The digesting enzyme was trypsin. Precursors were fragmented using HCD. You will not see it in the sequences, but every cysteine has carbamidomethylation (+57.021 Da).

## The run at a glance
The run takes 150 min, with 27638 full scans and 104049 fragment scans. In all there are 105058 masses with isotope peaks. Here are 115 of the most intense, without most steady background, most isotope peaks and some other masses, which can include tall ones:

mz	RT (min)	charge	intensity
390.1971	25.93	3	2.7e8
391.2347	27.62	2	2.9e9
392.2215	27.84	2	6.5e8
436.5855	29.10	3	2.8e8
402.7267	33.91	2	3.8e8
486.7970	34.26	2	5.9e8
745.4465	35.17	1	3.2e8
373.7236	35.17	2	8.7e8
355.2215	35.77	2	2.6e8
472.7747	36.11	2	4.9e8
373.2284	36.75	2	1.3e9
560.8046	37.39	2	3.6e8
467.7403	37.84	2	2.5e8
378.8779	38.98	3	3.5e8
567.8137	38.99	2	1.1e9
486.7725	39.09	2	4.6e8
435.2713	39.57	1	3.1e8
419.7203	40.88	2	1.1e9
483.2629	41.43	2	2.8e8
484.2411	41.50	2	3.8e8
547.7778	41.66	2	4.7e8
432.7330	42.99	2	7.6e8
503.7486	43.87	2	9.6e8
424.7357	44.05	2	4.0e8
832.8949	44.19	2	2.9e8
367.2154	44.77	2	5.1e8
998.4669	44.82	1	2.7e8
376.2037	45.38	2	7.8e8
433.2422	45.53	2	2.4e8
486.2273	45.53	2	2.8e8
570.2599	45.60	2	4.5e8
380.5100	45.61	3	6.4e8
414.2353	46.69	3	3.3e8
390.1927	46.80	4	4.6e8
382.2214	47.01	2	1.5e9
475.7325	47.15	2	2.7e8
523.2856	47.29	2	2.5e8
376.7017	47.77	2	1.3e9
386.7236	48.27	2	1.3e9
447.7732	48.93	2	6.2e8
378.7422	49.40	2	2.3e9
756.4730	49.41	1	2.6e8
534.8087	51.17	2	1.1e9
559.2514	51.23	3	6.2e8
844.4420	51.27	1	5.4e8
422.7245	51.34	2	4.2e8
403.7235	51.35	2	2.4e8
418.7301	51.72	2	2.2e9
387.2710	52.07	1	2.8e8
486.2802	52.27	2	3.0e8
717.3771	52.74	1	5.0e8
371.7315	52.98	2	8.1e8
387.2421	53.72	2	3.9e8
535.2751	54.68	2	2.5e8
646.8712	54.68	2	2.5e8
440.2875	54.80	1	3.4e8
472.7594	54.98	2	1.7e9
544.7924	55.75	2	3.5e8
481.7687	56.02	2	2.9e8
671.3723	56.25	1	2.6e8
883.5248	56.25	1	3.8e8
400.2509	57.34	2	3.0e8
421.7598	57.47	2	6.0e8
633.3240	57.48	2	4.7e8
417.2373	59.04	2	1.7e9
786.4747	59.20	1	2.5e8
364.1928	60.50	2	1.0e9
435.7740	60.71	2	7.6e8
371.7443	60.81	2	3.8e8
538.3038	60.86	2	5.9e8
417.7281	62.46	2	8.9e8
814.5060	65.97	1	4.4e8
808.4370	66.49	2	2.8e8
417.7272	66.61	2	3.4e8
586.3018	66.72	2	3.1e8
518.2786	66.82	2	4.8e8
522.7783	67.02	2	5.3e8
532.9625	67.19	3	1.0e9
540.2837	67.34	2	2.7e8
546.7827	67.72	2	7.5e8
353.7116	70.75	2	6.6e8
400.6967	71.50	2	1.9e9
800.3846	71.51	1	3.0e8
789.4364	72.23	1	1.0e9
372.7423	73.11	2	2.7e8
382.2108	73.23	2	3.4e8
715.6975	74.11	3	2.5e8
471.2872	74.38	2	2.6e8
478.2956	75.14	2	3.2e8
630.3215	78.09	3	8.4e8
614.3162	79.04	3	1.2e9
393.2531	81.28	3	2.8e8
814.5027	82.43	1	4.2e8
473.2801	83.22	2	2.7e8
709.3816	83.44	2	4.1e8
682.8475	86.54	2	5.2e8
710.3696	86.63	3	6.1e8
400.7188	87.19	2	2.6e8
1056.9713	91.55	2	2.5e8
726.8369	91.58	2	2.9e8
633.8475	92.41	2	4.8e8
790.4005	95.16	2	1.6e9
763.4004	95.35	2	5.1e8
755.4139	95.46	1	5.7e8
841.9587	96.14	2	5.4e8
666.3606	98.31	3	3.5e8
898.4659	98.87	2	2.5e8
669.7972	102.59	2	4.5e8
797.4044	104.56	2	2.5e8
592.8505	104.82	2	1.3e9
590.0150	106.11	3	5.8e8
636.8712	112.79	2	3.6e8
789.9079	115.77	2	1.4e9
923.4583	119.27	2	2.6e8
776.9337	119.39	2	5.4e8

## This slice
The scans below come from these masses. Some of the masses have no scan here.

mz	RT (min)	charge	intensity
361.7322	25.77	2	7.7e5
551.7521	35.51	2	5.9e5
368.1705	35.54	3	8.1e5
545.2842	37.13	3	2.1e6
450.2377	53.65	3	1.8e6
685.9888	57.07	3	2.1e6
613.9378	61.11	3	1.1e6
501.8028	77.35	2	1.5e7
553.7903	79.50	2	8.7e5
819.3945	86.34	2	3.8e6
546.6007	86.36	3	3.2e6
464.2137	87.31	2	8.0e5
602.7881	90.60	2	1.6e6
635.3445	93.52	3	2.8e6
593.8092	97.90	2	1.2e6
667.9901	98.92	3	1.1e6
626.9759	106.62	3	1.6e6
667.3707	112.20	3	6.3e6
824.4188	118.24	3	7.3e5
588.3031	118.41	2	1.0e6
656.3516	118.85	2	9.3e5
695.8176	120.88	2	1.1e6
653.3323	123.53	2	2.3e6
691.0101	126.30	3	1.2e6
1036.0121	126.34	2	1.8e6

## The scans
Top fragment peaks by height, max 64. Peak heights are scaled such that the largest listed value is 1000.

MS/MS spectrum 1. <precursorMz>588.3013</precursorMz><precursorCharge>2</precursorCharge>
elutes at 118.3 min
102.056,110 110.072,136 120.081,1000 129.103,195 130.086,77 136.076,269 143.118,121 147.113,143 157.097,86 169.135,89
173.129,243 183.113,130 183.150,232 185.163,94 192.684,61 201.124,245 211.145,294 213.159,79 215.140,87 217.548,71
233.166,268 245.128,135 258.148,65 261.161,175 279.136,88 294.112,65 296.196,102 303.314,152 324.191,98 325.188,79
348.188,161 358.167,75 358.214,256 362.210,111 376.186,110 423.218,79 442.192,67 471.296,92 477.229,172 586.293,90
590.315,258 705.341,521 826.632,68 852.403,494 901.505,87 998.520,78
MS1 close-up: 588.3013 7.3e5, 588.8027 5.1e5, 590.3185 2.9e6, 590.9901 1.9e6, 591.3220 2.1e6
Rank 1: (-17.03)-QVIFDLENSK
Est. probability: 0.99
Matched peaks: imm. F 120.081; y6 705.341; y7 852.403; int. IF-CO 233.166; y5 590.315; y1-H2O 129.103; int. IF 261.161; y4 477.229; y3 348.188; y1 147.113; a2 183.113; int. IFD 376.186; imm. E 102.056; a3 296.196; b3 324.191; int. VI-CO 185.163; b5 586.293; int. VI 213.159; y1-NH3 130.086

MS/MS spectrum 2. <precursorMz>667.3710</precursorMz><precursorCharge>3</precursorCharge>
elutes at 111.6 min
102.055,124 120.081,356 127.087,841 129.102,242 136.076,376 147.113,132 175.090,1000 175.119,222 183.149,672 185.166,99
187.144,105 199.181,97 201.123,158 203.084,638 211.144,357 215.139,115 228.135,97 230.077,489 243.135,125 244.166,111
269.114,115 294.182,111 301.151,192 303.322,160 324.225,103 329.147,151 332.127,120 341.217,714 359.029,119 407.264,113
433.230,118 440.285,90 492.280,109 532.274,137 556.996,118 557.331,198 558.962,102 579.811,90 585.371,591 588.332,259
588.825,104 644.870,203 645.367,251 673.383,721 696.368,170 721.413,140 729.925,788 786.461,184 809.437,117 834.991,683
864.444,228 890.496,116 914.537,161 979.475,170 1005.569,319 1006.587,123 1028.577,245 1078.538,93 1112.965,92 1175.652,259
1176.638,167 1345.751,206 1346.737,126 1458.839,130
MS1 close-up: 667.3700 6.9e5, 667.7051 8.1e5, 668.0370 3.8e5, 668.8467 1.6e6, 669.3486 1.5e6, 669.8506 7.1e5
Rank 1: AMEPILGLFNSNKPSLIR
Est. probability: 0.99
Matched peaks: a2 175.090; y13²⁺ 729.925; y12²⁺ 673.383; y15²⁺ 834.991; int. PI-CO 183.149; b2 203.084; y5 585.371; int. PI 211.144; imm. F 120.081; y10 1175.652; y10²⁺ 588.332; y11²⁺ M+1 645.367; y9 1028.577; y1 175.119; y12 1345.751; y11²⁺ 644.870; y15³⁺ M+1 557.331; y14²⁺ 786.461; y8 914.537; int. SL 201.123; y13-NH3²⁺ 721.413; y13 1458.839; imm. E 102.055; b3 332.127; y15³⁺ 556.996; y16-H2O²⁺ 890.496; int. PIL 324.225; y10-NH3²⁺ 579.811

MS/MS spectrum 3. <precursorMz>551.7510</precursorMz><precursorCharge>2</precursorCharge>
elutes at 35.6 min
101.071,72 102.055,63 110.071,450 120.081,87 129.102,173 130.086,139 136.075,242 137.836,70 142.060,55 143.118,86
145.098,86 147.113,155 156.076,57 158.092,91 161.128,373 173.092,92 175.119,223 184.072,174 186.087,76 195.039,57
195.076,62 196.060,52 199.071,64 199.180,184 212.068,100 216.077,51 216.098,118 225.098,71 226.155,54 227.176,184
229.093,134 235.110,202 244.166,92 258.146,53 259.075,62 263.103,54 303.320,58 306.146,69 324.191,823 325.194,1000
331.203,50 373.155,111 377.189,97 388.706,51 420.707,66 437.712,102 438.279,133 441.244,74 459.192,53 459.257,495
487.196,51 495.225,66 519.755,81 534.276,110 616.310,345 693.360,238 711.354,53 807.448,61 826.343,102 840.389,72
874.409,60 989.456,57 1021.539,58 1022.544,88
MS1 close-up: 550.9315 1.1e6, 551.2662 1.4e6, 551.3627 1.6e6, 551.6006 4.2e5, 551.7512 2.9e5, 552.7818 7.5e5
Rank 1: DFSHPQM(+15.99)PK
Est. probability: 0.99
Matched peaks: imm. H 110.071; y5 616.310; a2 235.110; y1-H2O 129.102; y1 147.113; y1-NH3 130.086; int. PQM(+15.99) 373.155; y6²⁺ 377.189; y2 244.166; imm. F 120.081; precursor-CH4SO²⁺ 519.755; imm. Q 101.071; y7²⁺ 420.707; y2-H2O 226.155; b2 263.103; y7-CH4SO²⁺ 388.706; b4 487.196

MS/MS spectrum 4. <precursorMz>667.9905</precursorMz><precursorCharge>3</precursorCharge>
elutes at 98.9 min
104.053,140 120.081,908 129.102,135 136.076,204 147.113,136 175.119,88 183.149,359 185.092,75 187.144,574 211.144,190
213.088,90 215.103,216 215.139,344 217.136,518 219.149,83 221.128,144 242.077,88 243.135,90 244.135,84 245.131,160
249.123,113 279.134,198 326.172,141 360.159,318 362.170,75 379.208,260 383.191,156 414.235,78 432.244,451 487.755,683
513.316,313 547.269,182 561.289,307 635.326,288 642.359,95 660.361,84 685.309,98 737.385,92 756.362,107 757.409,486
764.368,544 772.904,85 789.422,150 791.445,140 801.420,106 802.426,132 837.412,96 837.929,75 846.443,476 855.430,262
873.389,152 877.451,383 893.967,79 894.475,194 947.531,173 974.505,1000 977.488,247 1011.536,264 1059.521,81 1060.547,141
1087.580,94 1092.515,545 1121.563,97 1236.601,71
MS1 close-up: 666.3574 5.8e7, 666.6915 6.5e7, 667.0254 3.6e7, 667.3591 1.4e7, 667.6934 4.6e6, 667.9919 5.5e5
Rank 1: VFDHWSTLGSDPLDPTSK
Est. probability: 0.90
Matched peaks: imm. F 120.081; y7 757.409; y4 432.244; y7²⁺ 379.208; y5 547.269; b7 873.389; int. DPL 326.172; y1 147.113; y1-H2O 129.102; b5 685.309; y6 660.361; a2 219.149; y4-H2O 414.235; b3 362.170

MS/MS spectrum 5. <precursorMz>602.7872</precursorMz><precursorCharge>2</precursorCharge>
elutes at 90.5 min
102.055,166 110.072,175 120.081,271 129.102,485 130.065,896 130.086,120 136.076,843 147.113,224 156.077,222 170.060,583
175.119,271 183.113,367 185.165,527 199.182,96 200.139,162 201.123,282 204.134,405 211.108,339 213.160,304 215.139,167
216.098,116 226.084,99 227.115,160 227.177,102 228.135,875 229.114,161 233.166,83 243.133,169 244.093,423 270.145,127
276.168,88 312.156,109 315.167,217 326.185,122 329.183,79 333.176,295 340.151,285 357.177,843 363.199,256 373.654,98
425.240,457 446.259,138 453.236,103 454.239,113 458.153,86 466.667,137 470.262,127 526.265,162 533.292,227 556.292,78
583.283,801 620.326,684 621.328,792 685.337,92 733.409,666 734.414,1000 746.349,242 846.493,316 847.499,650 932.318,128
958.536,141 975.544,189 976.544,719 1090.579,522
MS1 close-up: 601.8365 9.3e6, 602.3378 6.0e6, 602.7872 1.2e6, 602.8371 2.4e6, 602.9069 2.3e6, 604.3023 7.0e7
Rank 1: LDGSFEMVVAH
Est. probability: 0.90
Matched peaks: b2-H2O 211.108; a2 201.123; imm. F 120.081; y1 156.077; imm. H 110.072; imm. E 102.055; y2 227.115; y3 326.185; y6 685.337; y5 556.292

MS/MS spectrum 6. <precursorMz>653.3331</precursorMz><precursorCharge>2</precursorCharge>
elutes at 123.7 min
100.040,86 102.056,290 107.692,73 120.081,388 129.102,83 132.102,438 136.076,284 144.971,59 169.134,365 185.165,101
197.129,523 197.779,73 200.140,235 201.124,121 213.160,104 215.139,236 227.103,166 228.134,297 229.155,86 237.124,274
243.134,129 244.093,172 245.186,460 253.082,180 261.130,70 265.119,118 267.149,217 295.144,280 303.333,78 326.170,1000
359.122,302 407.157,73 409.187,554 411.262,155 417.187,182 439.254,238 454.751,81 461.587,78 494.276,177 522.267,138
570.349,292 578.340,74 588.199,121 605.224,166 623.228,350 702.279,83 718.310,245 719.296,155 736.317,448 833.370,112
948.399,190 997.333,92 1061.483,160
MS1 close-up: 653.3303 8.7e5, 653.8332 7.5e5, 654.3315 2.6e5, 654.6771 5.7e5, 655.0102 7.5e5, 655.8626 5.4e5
Rank 1: TYNEDIPVEIL
Est. probability: 0.99
Matched peaks: int. DIP 326.170; y2 245.186; b6 736.317; y1 132.102; b5 623.228; int. NED 359.122; y5 570.349; imm. E 102.056; imm. Y 136.076; a2 237.124; b6-H2O 718.310; int. IPVE 439.254; b5-H2O 605.224; b9 1061.483; b6-NH3 719.296; b2 265.119; b7 833.370; int. YNE 407.157

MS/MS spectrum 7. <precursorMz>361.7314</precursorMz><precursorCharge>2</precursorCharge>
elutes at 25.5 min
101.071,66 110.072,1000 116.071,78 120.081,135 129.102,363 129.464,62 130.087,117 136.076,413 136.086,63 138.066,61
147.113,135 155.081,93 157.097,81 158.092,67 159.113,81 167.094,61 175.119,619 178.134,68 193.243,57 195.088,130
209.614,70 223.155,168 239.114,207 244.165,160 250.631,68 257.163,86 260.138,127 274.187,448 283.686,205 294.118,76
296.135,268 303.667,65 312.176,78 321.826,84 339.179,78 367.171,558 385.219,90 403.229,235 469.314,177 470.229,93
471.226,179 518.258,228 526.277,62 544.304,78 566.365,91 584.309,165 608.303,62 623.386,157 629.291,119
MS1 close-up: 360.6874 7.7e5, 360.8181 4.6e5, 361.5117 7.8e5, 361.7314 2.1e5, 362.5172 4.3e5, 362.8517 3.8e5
Rank 1: VGPPKPK
Est. probability: 0.98
Matched peaks: a2 129.102; y5²⁺ 283.686; y4 469.314; y2 244.165; y6 623.386; y1 147.113; y1-NH3 130.087; y5 566.365; b2 157.097

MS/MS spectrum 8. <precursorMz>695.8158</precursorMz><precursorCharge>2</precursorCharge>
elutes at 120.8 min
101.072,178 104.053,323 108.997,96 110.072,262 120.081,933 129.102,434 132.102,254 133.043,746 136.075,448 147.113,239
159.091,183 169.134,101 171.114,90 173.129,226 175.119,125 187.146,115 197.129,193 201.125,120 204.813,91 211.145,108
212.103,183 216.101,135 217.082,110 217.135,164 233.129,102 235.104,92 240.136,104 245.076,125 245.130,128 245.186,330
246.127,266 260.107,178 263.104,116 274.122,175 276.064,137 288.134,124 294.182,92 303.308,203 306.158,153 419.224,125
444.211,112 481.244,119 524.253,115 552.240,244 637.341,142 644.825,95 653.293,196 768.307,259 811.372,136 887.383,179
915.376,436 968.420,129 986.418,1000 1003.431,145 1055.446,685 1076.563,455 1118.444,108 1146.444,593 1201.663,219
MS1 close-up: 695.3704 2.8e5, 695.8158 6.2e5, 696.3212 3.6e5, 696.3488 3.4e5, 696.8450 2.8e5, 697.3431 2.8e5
Rank 1: DEGLHTDFACLL
Est. probability: 0.99
Matched peaks: b9 986.418; imm. F 120.081; imm. C(cam) 133.043; b10 1146.444; b8 915.376; y2 245.186; imm. H 110.072; b7 768.307; y1 132.102; b5 552.240; b6 653.293; a8 887.383; b9-H2O 968.420; b2 245.076; a2 217.082

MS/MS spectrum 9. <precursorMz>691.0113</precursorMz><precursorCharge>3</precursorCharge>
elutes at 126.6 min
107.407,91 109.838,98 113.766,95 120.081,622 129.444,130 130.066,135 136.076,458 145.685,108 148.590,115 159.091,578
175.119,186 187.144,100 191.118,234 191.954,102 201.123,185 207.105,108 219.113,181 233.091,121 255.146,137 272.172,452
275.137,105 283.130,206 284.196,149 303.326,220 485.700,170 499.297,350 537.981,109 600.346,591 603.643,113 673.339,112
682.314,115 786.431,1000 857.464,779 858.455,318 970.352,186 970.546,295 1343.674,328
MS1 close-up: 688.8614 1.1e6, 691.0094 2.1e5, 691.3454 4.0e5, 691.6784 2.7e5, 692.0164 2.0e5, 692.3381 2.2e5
Rank 1: FASTDSEYSLLAWTNIPR
Est. probability: 0.65
Next best: FASTDSEYSLLAWTNLPR (prob. 0.25)
I/L variants: identical fragment masses.
Matched peaks (best match): y6 786.431; y7 857.464; imm. F 120.081; y5 600.346; imm. W 159.091; imm. Y 136.076; y2 272.172; y4 499.297; y8 970.546; a2 191.118; y1 175.119; int. SL 201.123; b2 219.113; y2-NH3 255.146

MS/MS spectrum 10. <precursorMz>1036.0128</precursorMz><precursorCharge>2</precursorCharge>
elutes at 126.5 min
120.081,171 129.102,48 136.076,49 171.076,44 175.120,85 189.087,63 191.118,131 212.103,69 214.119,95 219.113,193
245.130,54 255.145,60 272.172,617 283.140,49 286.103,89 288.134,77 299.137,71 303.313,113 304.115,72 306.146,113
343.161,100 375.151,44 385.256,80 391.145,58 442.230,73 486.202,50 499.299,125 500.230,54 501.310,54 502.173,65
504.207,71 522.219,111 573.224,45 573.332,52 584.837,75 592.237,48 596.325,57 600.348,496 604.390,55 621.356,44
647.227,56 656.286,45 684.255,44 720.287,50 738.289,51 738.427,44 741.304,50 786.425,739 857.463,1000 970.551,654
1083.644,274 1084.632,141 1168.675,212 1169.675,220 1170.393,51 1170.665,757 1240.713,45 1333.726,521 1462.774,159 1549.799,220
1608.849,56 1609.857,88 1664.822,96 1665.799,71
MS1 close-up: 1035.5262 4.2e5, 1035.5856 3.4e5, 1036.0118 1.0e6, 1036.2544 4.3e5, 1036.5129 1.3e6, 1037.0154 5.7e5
Rank 1: FASTDSEYSLLAWTNIPR
Est. probability: 0.70
Next best: FASTDSEYSLLAWTNLPR (prob. 0.30)
I/L variants: identical fragment masses.
Matched peaks (best match): y7 857.463; y10 1170.665; y6 786.425; y8 970.551; y2 272.172; y11 1333.726; y5 600.348; y13 1549.799; b2 219.113; imm. F 120.081; y12 1462.774; a2 191.118; y4 499.299; b3 306.146; b5 522.219; y14 1664.822; int. STD-H2O 286.103; y1 175.120; y3 385.256; b3-H2O 288.134; int. STD 304.115; b5-H2O 504.207; int. ST 189.087; y2-NH3 255.145; int. STDS 391.145; b7 738.289; b7-H2O 720.287; imm. Y 136.076; int. ST-H2O 171.076; int. ASTD 375.151

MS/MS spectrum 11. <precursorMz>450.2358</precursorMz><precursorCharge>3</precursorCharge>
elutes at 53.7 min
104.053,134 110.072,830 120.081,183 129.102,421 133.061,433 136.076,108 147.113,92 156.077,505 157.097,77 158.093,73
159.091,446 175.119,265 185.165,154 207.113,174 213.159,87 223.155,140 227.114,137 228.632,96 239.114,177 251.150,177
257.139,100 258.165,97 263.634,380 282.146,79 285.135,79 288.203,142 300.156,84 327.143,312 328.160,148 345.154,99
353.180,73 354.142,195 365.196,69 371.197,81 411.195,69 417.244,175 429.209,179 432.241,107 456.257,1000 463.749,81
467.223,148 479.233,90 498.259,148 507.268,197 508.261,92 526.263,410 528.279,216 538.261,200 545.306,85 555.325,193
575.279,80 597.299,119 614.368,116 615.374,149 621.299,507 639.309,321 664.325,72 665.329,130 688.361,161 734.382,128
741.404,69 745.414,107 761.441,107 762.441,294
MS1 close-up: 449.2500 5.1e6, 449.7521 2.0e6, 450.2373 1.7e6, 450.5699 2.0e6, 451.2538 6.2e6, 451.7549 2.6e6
Rank 1: THDLATIAPTTAH
Est. probability: 0.99
Matched peaks: imm. H 110.072; b6-H2O 621.299; y1 156.077; y5 526.263; y5²⁺ 263.634; b6 639.309; b5 538.261; b3 354.142; y4 429.209; b2 239.114; b4 467.223; y3 328.160; y2 227.114; b7-H2O 734.382; y6 597.299; int. DLA 300.156; y4-H2O 411.195

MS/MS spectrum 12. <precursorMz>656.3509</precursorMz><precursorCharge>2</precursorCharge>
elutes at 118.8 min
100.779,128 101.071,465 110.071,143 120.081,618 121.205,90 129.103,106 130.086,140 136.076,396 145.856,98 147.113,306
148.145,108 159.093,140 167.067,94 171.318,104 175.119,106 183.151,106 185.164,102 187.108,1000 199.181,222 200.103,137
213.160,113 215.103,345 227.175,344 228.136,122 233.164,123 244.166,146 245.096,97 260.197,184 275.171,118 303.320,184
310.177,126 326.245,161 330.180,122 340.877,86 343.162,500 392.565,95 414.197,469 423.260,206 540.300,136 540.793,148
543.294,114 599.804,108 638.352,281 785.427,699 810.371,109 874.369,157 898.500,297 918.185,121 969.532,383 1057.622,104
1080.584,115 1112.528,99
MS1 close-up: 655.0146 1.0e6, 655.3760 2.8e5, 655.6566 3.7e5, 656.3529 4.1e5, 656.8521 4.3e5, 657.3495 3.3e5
Rank 1: DVQAIFSQYLK
Est. probability: 0.99
Matched peaks: a2 187.108; y6 785.427; imm. F 120.081; b3 343.162; b4 414.197; imm. Q 101.071; imm. Y 136.076; y8 969.532; b2 215.103; y1 147.113; y7 898.500; y5 638.352; y3 423.260; y2 260.197; y9-NH3²⁺ 540.793; y1-NH3 130.086; int. QA 200.103; y9-H2O²⁺ 540.300; int. VQ 228.136; y9-NH3 1080.584; y1-H2O 129.103

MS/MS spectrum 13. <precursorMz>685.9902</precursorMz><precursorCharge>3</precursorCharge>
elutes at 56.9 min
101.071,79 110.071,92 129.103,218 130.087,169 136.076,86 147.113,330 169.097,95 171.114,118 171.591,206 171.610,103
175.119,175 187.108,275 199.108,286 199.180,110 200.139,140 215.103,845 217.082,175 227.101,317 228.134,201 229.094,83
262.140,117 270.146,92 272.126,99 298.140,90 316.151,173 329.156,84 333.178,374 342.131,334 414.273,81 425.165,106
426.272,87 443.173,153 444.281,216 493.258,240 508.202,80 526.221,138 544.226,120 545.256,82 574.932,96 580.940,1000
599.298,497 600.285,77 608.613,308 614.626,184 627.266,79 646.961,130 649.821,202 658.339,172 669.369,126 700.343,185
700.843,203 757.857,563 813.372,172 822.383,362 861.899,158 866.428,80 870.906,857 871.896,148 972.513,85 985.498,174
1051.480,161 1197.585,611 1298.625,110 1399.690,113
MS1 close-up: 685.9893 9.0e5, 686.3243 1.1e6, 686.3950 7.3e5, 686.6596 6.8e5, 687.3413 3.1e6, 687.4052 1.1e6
Rank 1: VDTPEDTTPDNGRLPDADK
Est. probability: 0.99
Matched peaks: y16³⁺ 580.940; y16²⁺ 870.906; b2 215.103; y11 1197.585; y14²⁺ 757.857; y11²⁺ 599.298; y3 333.178; y15²⁺ 822.383; int. PED 342.131; y1 147.113; int. PE 227.101; int. TP 199.108; a2 187.108; y9²⁺ 493.258; y1-H2O 129.103; y13²⁺ M+1 700.843; y12²⁺ 649.821; y13²⁺ 700.343; y17³⁺ 614.626; int. DT 217.082; y9 985.498; b3 316.151; y15-H2O²⁺ 813.372; y6 658.339; y1-NH3 130.087; y16-H2O²⁺ 861.899; int. PEDTT 544.226; int. TP-CO 171.114; y2 262.140; y13 1399.690; y12 1298.625; b3-H2O 298.140; y5 545.256

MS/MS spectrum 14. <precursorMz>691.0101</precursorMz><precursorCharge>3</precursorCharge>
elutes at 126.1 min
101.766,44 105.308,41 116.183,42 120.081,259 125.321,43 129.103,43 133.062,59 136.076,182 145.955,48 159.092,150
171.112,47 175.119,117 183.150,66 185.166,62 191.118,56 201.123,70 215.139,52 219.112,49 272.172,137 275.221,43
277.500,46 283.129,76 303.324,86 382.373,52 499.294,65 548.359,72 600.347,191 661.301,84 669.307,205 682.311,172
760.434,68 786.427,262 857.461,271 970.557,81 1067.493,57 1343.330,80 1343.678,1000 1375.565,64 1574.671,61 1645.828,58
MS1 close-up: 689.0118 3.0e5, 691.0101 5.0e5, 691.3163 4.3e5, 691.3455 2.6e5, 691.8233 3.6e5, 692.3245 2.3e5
Rank 1: FASTDSEYSLLAWTNIPR
Est. probability: 0.65
Next best: FASTDSEYSLLAWTNLPR (prob. 0.25)
I/L variants: identical fragment masses.
Matched peaks (best match): y7 857.461; y6 786.427; imm. F 120.081; y5 600.347; imm. Y 136.076; imm. W 159.092; y2 272.172; y1 175.119; y8 970.557; y4 499.294; a2 191.118; b2 219.112

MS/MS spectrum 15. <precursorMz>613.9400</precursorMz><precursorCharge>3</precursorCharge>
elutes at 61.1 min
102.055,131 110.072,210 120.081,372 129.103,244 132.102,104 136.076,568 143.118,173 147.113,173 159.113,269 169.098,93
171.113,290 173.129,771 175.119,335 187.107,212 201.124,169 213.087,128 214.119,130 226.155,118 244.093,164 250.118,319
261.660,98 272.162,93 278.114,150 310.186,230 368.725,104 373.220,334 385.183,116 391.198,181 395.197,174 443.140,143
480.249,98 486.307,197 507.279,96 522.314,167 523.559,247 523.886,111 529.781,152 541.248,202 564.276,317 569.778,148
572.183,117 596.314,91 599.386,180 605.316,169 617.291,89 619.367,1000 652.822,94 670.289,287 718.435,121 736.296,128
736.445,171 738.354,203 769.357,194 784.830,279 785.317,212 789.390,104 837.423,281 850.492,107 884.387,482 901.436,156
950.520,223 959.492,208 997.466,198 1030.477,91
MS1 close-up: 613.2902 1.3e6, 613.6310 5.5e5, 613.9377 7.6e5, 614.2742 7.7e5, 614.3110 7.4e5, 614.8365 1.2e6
Rank 1: LGTPDDDEIDVENHDR
Est. probability: 0.99
Matched peaks: y7 884.387; y1 175.119; b2 171.113; y5 670.289; y13²⁺ 784.830; imm. H 110.072; y4 541.248; y8 997.466; y6 769.357; a2 143.118; int. PDDD 443.140; imm. E 102.055; y12²⁺ 736.296; int. PDDDE 572.183; y6²⁺ 385.183; b3 272.162

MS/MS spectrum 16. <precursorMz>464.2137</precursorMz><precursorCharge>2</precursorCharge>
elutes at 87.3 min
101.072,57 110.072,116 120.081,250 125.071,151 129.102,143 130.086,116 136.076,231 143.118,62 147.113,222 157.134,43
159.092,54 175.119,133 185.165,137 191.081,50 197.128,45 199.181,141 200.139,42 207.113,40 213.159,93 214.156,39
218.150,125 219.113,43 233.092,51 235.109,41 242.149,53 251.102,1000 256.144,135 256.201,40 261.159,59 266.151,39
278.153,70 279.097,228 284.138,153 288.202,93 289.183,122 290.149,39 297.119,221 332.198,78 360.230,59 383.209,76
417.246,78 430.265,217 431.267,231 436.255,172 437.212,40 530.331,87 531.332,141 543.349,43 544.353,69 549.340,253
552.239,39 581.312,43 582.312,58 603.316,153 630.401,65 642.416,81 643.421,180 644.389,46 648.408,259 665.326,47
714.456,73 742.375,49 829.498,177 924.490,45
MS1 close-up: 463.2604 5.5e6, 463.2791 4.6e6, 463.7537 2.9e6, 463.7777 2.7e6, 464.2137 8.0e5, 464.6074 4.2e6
Rank 1: FDIDFDR
Est. probability: 0.90
Matched peaks: imm. F 120.081; y1 175.119; y5 665.326; a2 235.109; y3 437.212; y2 290.149; y4 552.239

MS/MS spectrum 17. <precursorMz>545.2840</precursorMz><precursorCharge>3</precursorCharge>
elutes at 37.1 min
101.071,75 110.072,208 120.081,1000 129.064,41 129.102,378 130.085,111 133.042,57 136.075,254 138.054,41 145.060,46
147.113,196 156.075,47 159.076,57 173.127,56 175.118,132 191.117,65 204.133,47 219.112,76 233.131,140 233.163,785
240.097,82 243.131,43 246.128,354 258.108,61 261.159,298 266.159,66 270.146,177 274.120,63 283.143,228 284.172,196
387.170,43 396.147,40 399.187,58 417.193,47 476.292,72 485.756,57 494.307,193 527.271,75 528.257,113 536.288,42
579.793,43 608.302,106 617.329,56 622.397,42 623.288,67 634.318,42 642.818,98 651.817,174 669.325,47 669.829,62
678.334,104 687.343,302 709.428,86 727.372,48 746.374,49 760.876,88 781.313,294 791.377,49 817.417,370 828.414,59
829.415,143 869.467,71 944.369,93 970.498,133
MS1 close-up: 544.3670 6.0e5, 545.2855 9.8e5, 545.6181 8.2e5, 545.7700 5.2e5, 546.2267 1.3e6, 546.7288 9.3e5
Rank 1: LFASGSTTCSKPIHK
Est. probability: 0.99
Matched peaks: imm. F 120.081; a2 233.163; y1-H2O 129.102; precursor²⁺ 817.417; y13²⁺ 687.343; b2 261.159; imm. H 110.072; y2 284.172; y1 147.113; y4 494.307; y12²⁺ 651.817; y8 970.498; y1-NH3 130.085; y11²⁺ 608.302; y13-H2O²⁺ 678.334; y12-H2O²⁺ 642.818; y14²⁺ 760.876; y6 709.428; int. FA 219.112; y9-H2O²⁺ 527.271; y4-H2O 476.292; y7 869.467; y2-H2O 266.159; int. FA-CO 191.117; int. AS 159.076; imm. C(cam) 133.042; y8²⁺ 485.756; int. SG 145.060; y10²⁺ 579.793; y5 622.397; y9²⁺ 536.288

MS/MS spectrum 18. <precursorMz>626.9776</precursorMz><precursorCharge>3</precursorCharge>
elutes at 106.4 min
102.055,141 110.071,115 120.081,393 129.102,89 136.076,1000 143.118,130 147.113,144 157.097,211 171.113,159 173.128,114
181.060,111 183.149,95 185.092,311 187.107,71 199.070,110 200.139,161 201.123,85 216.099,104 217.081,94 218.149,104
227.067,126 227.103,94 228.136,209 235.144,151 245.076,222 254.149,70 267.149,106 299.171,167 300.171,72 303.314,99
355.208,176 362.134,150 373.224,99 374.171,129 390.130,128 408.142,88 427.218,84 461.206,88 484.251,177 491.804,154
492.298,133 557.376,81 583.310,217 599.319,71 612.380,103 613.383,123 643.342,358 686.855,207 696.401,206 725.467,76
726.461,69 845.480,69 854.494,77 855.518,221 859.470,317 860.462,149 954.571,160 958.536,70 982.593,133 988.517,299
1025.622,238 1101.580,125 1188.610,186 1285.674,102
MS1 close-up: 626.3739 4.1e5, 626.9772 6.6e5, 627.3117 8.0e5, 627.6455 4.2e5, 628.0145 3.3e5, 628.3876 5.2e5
Rank 1: EDYVSPSLEYLVEHAK
Est. probability: 0.99
Matched peaks: imm. Y 136.076; y11²⁺ 643.342; y7 859.470; int. SP 185.092; y8 988.517; b2 245.076; y5 583.310; int. SP-CO 157.097; y12²⁺ 686.855; y6 696.401; y10 1188.610; y4 484.251; y3 355.208; y2-H2O 200.139; y1 147.113; a1 102.055; b3-H2O 390.130; b2-H2O 227.067; y9 1101.580; imm. H 110.071; y2 218.149; y11 1285.674; a2 217.081; y1-H2O 129.102; b3 408.142; y2-NH3 201.123; int. PSLE 427.218; int. VS 187.107

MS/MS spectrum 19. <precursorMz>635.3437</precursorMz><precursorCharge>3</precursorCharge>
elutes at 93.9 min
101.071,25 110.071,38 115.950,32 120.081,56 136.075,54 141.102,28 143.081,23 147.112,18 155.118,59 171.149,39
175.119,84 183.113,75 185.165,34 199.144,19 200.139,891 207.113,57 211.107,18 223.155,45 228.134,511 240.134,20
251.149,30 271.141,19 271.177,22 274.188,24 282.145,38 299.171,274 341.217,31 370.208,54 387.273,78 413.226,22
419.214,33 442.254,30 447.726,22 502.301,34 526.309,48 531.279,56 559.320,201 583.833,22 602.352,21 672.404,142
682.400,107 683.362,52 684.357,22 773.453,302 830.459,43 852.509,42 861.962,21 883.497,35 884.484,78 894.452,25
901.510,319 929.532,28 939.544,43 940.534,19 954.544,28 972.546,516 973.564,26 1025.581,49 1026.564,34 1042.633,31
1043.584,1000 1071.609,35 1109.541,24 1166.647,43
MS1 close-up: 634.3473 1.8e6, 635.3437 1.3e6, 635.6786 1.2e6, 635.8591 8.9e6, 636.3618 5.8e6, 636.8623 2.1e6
Rank 1: HILDFGPGGASGLGVLTHR
Est. probability: 0.90
Matched peaks: y6 682.400; y1 175.119; y3²⁺ 207.113; imm. F 120.081; b6 683.362; y4 526.309; a2 223.155; y9 939.544; y8 852.509; imm. H 110.071; b8²⁺ 419.214; b2 251.149; b9 894.452; b12 1109.541; y3 413.226; b9²⁺ 447.726; b4²⁺ 240.134

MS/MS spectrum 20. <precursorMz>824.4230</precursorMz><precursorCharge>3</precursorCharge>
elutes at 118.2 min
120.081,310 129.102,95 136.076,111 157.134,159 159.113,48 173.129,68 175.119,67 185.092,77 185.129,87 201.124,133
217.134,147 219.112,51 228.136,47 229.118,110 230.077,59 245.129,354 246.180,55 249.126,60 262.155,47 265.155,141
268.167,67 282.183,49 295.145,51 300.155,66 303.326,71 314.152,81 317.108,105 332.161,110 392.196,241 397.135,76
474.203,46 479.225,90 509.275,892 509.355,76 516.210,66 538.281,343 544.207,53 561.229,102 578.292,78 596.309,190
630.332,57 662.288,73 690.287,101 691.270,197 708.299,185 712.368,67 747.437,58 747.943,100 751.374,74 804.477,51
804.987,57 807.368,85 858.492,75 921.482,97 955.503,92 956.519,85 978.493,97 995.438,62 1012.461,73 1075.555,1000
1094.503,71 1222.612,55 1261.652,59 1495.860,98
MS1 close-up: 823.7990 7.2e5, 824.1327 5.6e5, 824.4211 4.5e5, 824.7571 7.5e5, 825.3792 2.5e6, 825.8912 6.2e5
Rank 1: DLAANNLNGEVVSVPGGLQSDFVR
Est. probability: 0.90
Matched peaks: y10 1075.555; y10²⁺ 538.281; imm. F 120.081; a2 201.124; b2 229.118; y8 921.482; y9 978.493; y6 751.374; b10 1012.461; b11-NH3 1094.503; y1 175.119; b7 712.368; b3 300.155; b10-NH3 995.438; y12 1261.652; int. GGL 228.136

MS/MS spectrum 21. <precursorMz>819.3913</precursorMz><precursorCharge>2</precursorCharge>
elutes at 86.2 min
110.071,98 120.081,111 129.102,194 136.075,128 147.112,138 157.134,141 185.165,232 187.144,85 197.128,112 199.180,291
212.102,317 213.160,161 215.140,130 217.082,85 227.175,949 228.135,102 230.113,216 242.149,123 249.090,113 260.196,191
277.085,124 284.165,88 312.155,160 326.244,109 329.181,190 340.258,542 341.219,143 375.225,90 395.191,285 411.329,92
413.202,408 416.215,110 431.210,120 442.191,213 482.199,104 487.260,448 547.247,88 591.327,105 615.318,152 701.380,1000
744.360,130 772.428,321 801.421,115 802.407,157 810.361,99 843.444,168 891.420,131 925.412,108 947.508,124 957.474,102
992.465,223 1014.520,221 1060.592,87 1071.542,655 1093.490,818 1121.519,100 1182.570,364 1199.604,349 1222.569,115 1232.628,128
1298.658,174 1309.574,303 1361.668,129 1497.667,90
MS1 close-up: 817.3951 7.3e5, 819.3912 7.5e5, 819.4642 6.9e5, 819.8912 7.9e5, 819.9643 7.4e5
Rank 1: M(+15.99)EEGDLEQVTETLK
Est. probability: 0.90
Matched peaks: y1-H2O 129.102; y2 260.196; y1 147.112; y12 1361.668; y11 1232.628; b2 277.085; y8 947.508; y7-NH3 801.421; a2 249.090; y5 591.327; precursor-H2O²⁺ 810.361; y9 1060.592

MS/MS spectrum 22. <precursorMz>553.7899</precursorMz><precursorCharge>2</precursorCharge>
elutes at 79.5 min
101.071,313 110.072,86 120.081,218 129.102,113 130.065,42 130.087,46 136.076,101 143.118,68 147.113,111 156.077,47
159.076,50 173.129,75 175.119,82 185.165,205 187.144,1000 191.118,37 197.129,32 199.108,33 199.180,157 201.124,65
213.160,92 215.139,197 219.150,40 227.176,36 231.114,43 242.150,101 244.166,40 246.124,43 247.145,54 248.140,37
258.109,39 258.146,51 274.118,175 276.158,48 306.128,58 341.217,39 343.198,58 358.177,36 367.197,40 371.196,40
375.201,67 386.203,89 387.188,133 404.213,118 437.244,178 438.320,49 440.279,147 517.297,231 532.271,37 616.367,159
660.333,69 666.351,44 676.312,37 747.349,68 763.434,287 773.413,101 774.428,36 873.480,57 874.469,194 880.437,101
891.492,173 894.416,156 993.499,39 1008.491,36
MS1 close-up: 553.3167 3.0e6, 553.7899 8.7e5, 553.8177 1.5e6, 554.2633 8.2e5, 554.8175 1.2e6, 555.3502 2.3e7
Rank 1: IVFADADLDK
Est. probability: 0.90
Matched peaks: imm. F 120.081; a2 185.165; y8 894.416; y1-H2O 129.102; y1 147.113; b2 213.160; y7 747.349; y1-NH3 130.087; y9 993.499; y6 676.312

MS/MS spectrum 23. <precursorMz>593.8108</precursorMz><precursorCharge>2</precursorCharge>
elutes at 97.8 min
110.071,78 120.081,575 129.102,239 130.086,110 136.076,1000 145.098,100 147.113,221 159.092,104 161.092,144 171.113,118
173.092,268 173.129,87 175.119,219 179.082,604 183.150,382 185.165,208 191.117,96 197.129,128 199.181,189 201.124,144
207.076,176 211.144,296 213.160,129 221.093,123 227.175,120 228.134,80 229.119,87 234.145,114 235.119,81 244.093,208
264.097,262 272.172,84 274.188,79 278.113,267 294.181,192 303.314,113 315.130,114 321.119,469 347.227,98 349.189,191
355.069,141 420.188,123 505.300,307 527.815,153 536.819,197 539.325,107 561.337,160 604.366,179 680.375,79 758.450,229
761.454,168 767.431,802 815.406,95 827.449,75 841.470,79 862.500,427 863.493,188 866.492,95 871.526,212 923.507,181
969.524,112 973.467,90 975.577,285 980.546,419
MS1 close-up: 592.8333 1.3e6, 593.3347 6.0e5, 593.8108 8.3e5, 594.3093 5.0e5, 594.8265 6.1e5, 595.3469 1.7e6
Rank 1: (+43.01)-YGGVYVGTLSK
Est. probability: 0.90
Matched peaks: imm. Y 136.076; y7 767.431; a1 179.082; b3 321.119; y10 980.546; y5 505.300; b2 264.097; y1-H2O 129.102; y1 147.113; y9 923.507; y6 604.366; b1 207.076; b4 420.188; y2 234.145; y1-NH3 130.086; y3 347.227; y8 866.492

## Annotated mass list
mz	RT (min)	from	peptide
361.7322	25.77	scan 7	VGPPKPK
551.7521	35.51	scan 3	DFSHPQM(+15.99)PK
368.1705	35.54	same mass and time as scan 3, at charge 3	DFSHPQM(+15.99)PK
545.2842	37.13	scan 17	LFASGSTTCSKPIHK
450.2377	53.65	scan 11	THDLATIAPTTAH
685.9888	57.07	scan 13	VDTPEDTTPDNGRLPDADK
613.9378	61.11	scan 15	LGTPDDDEIDVENHDR
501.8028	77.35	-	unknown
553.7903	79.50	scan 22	IVFADADLDK
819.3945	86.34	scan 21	M(+15.99)EEGDLEQVTETLK
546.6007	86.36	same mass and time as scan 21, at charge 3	M(+15.99)EEGDLEQVTETLK
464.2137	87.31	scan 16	FDIDFDR
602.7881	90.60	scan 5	LDGSFEMVVAH
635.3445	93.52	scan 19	HILDFGPGGASGLGVLTHR
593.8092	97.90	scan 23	(+43.01)-YGGVYVGTLSK
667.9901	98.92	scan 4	VFDHWSTLGSDPLDPTSK
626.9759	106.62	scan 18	EDYVSPSLEYLVEHAK
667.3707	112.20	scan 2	AMEPILGLFNSNKPSLIR
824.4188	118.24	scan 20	DLAANNLNGEVVSVPGGLQSDFVR
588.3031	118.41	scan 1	(-17.03)-QVIFDLENSK
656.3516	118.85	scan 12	DVQAIFSQYLK
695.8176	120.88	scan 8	DEGLHTDFACLL
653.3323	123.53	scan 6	TYNEDIPVEIL
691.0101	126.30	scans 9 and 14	FASTDSEYSLLAWTNIPR (I or L uncertain)
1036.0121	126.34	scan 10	FASTDSEYSLLAWTNIPR (I or L uncertain)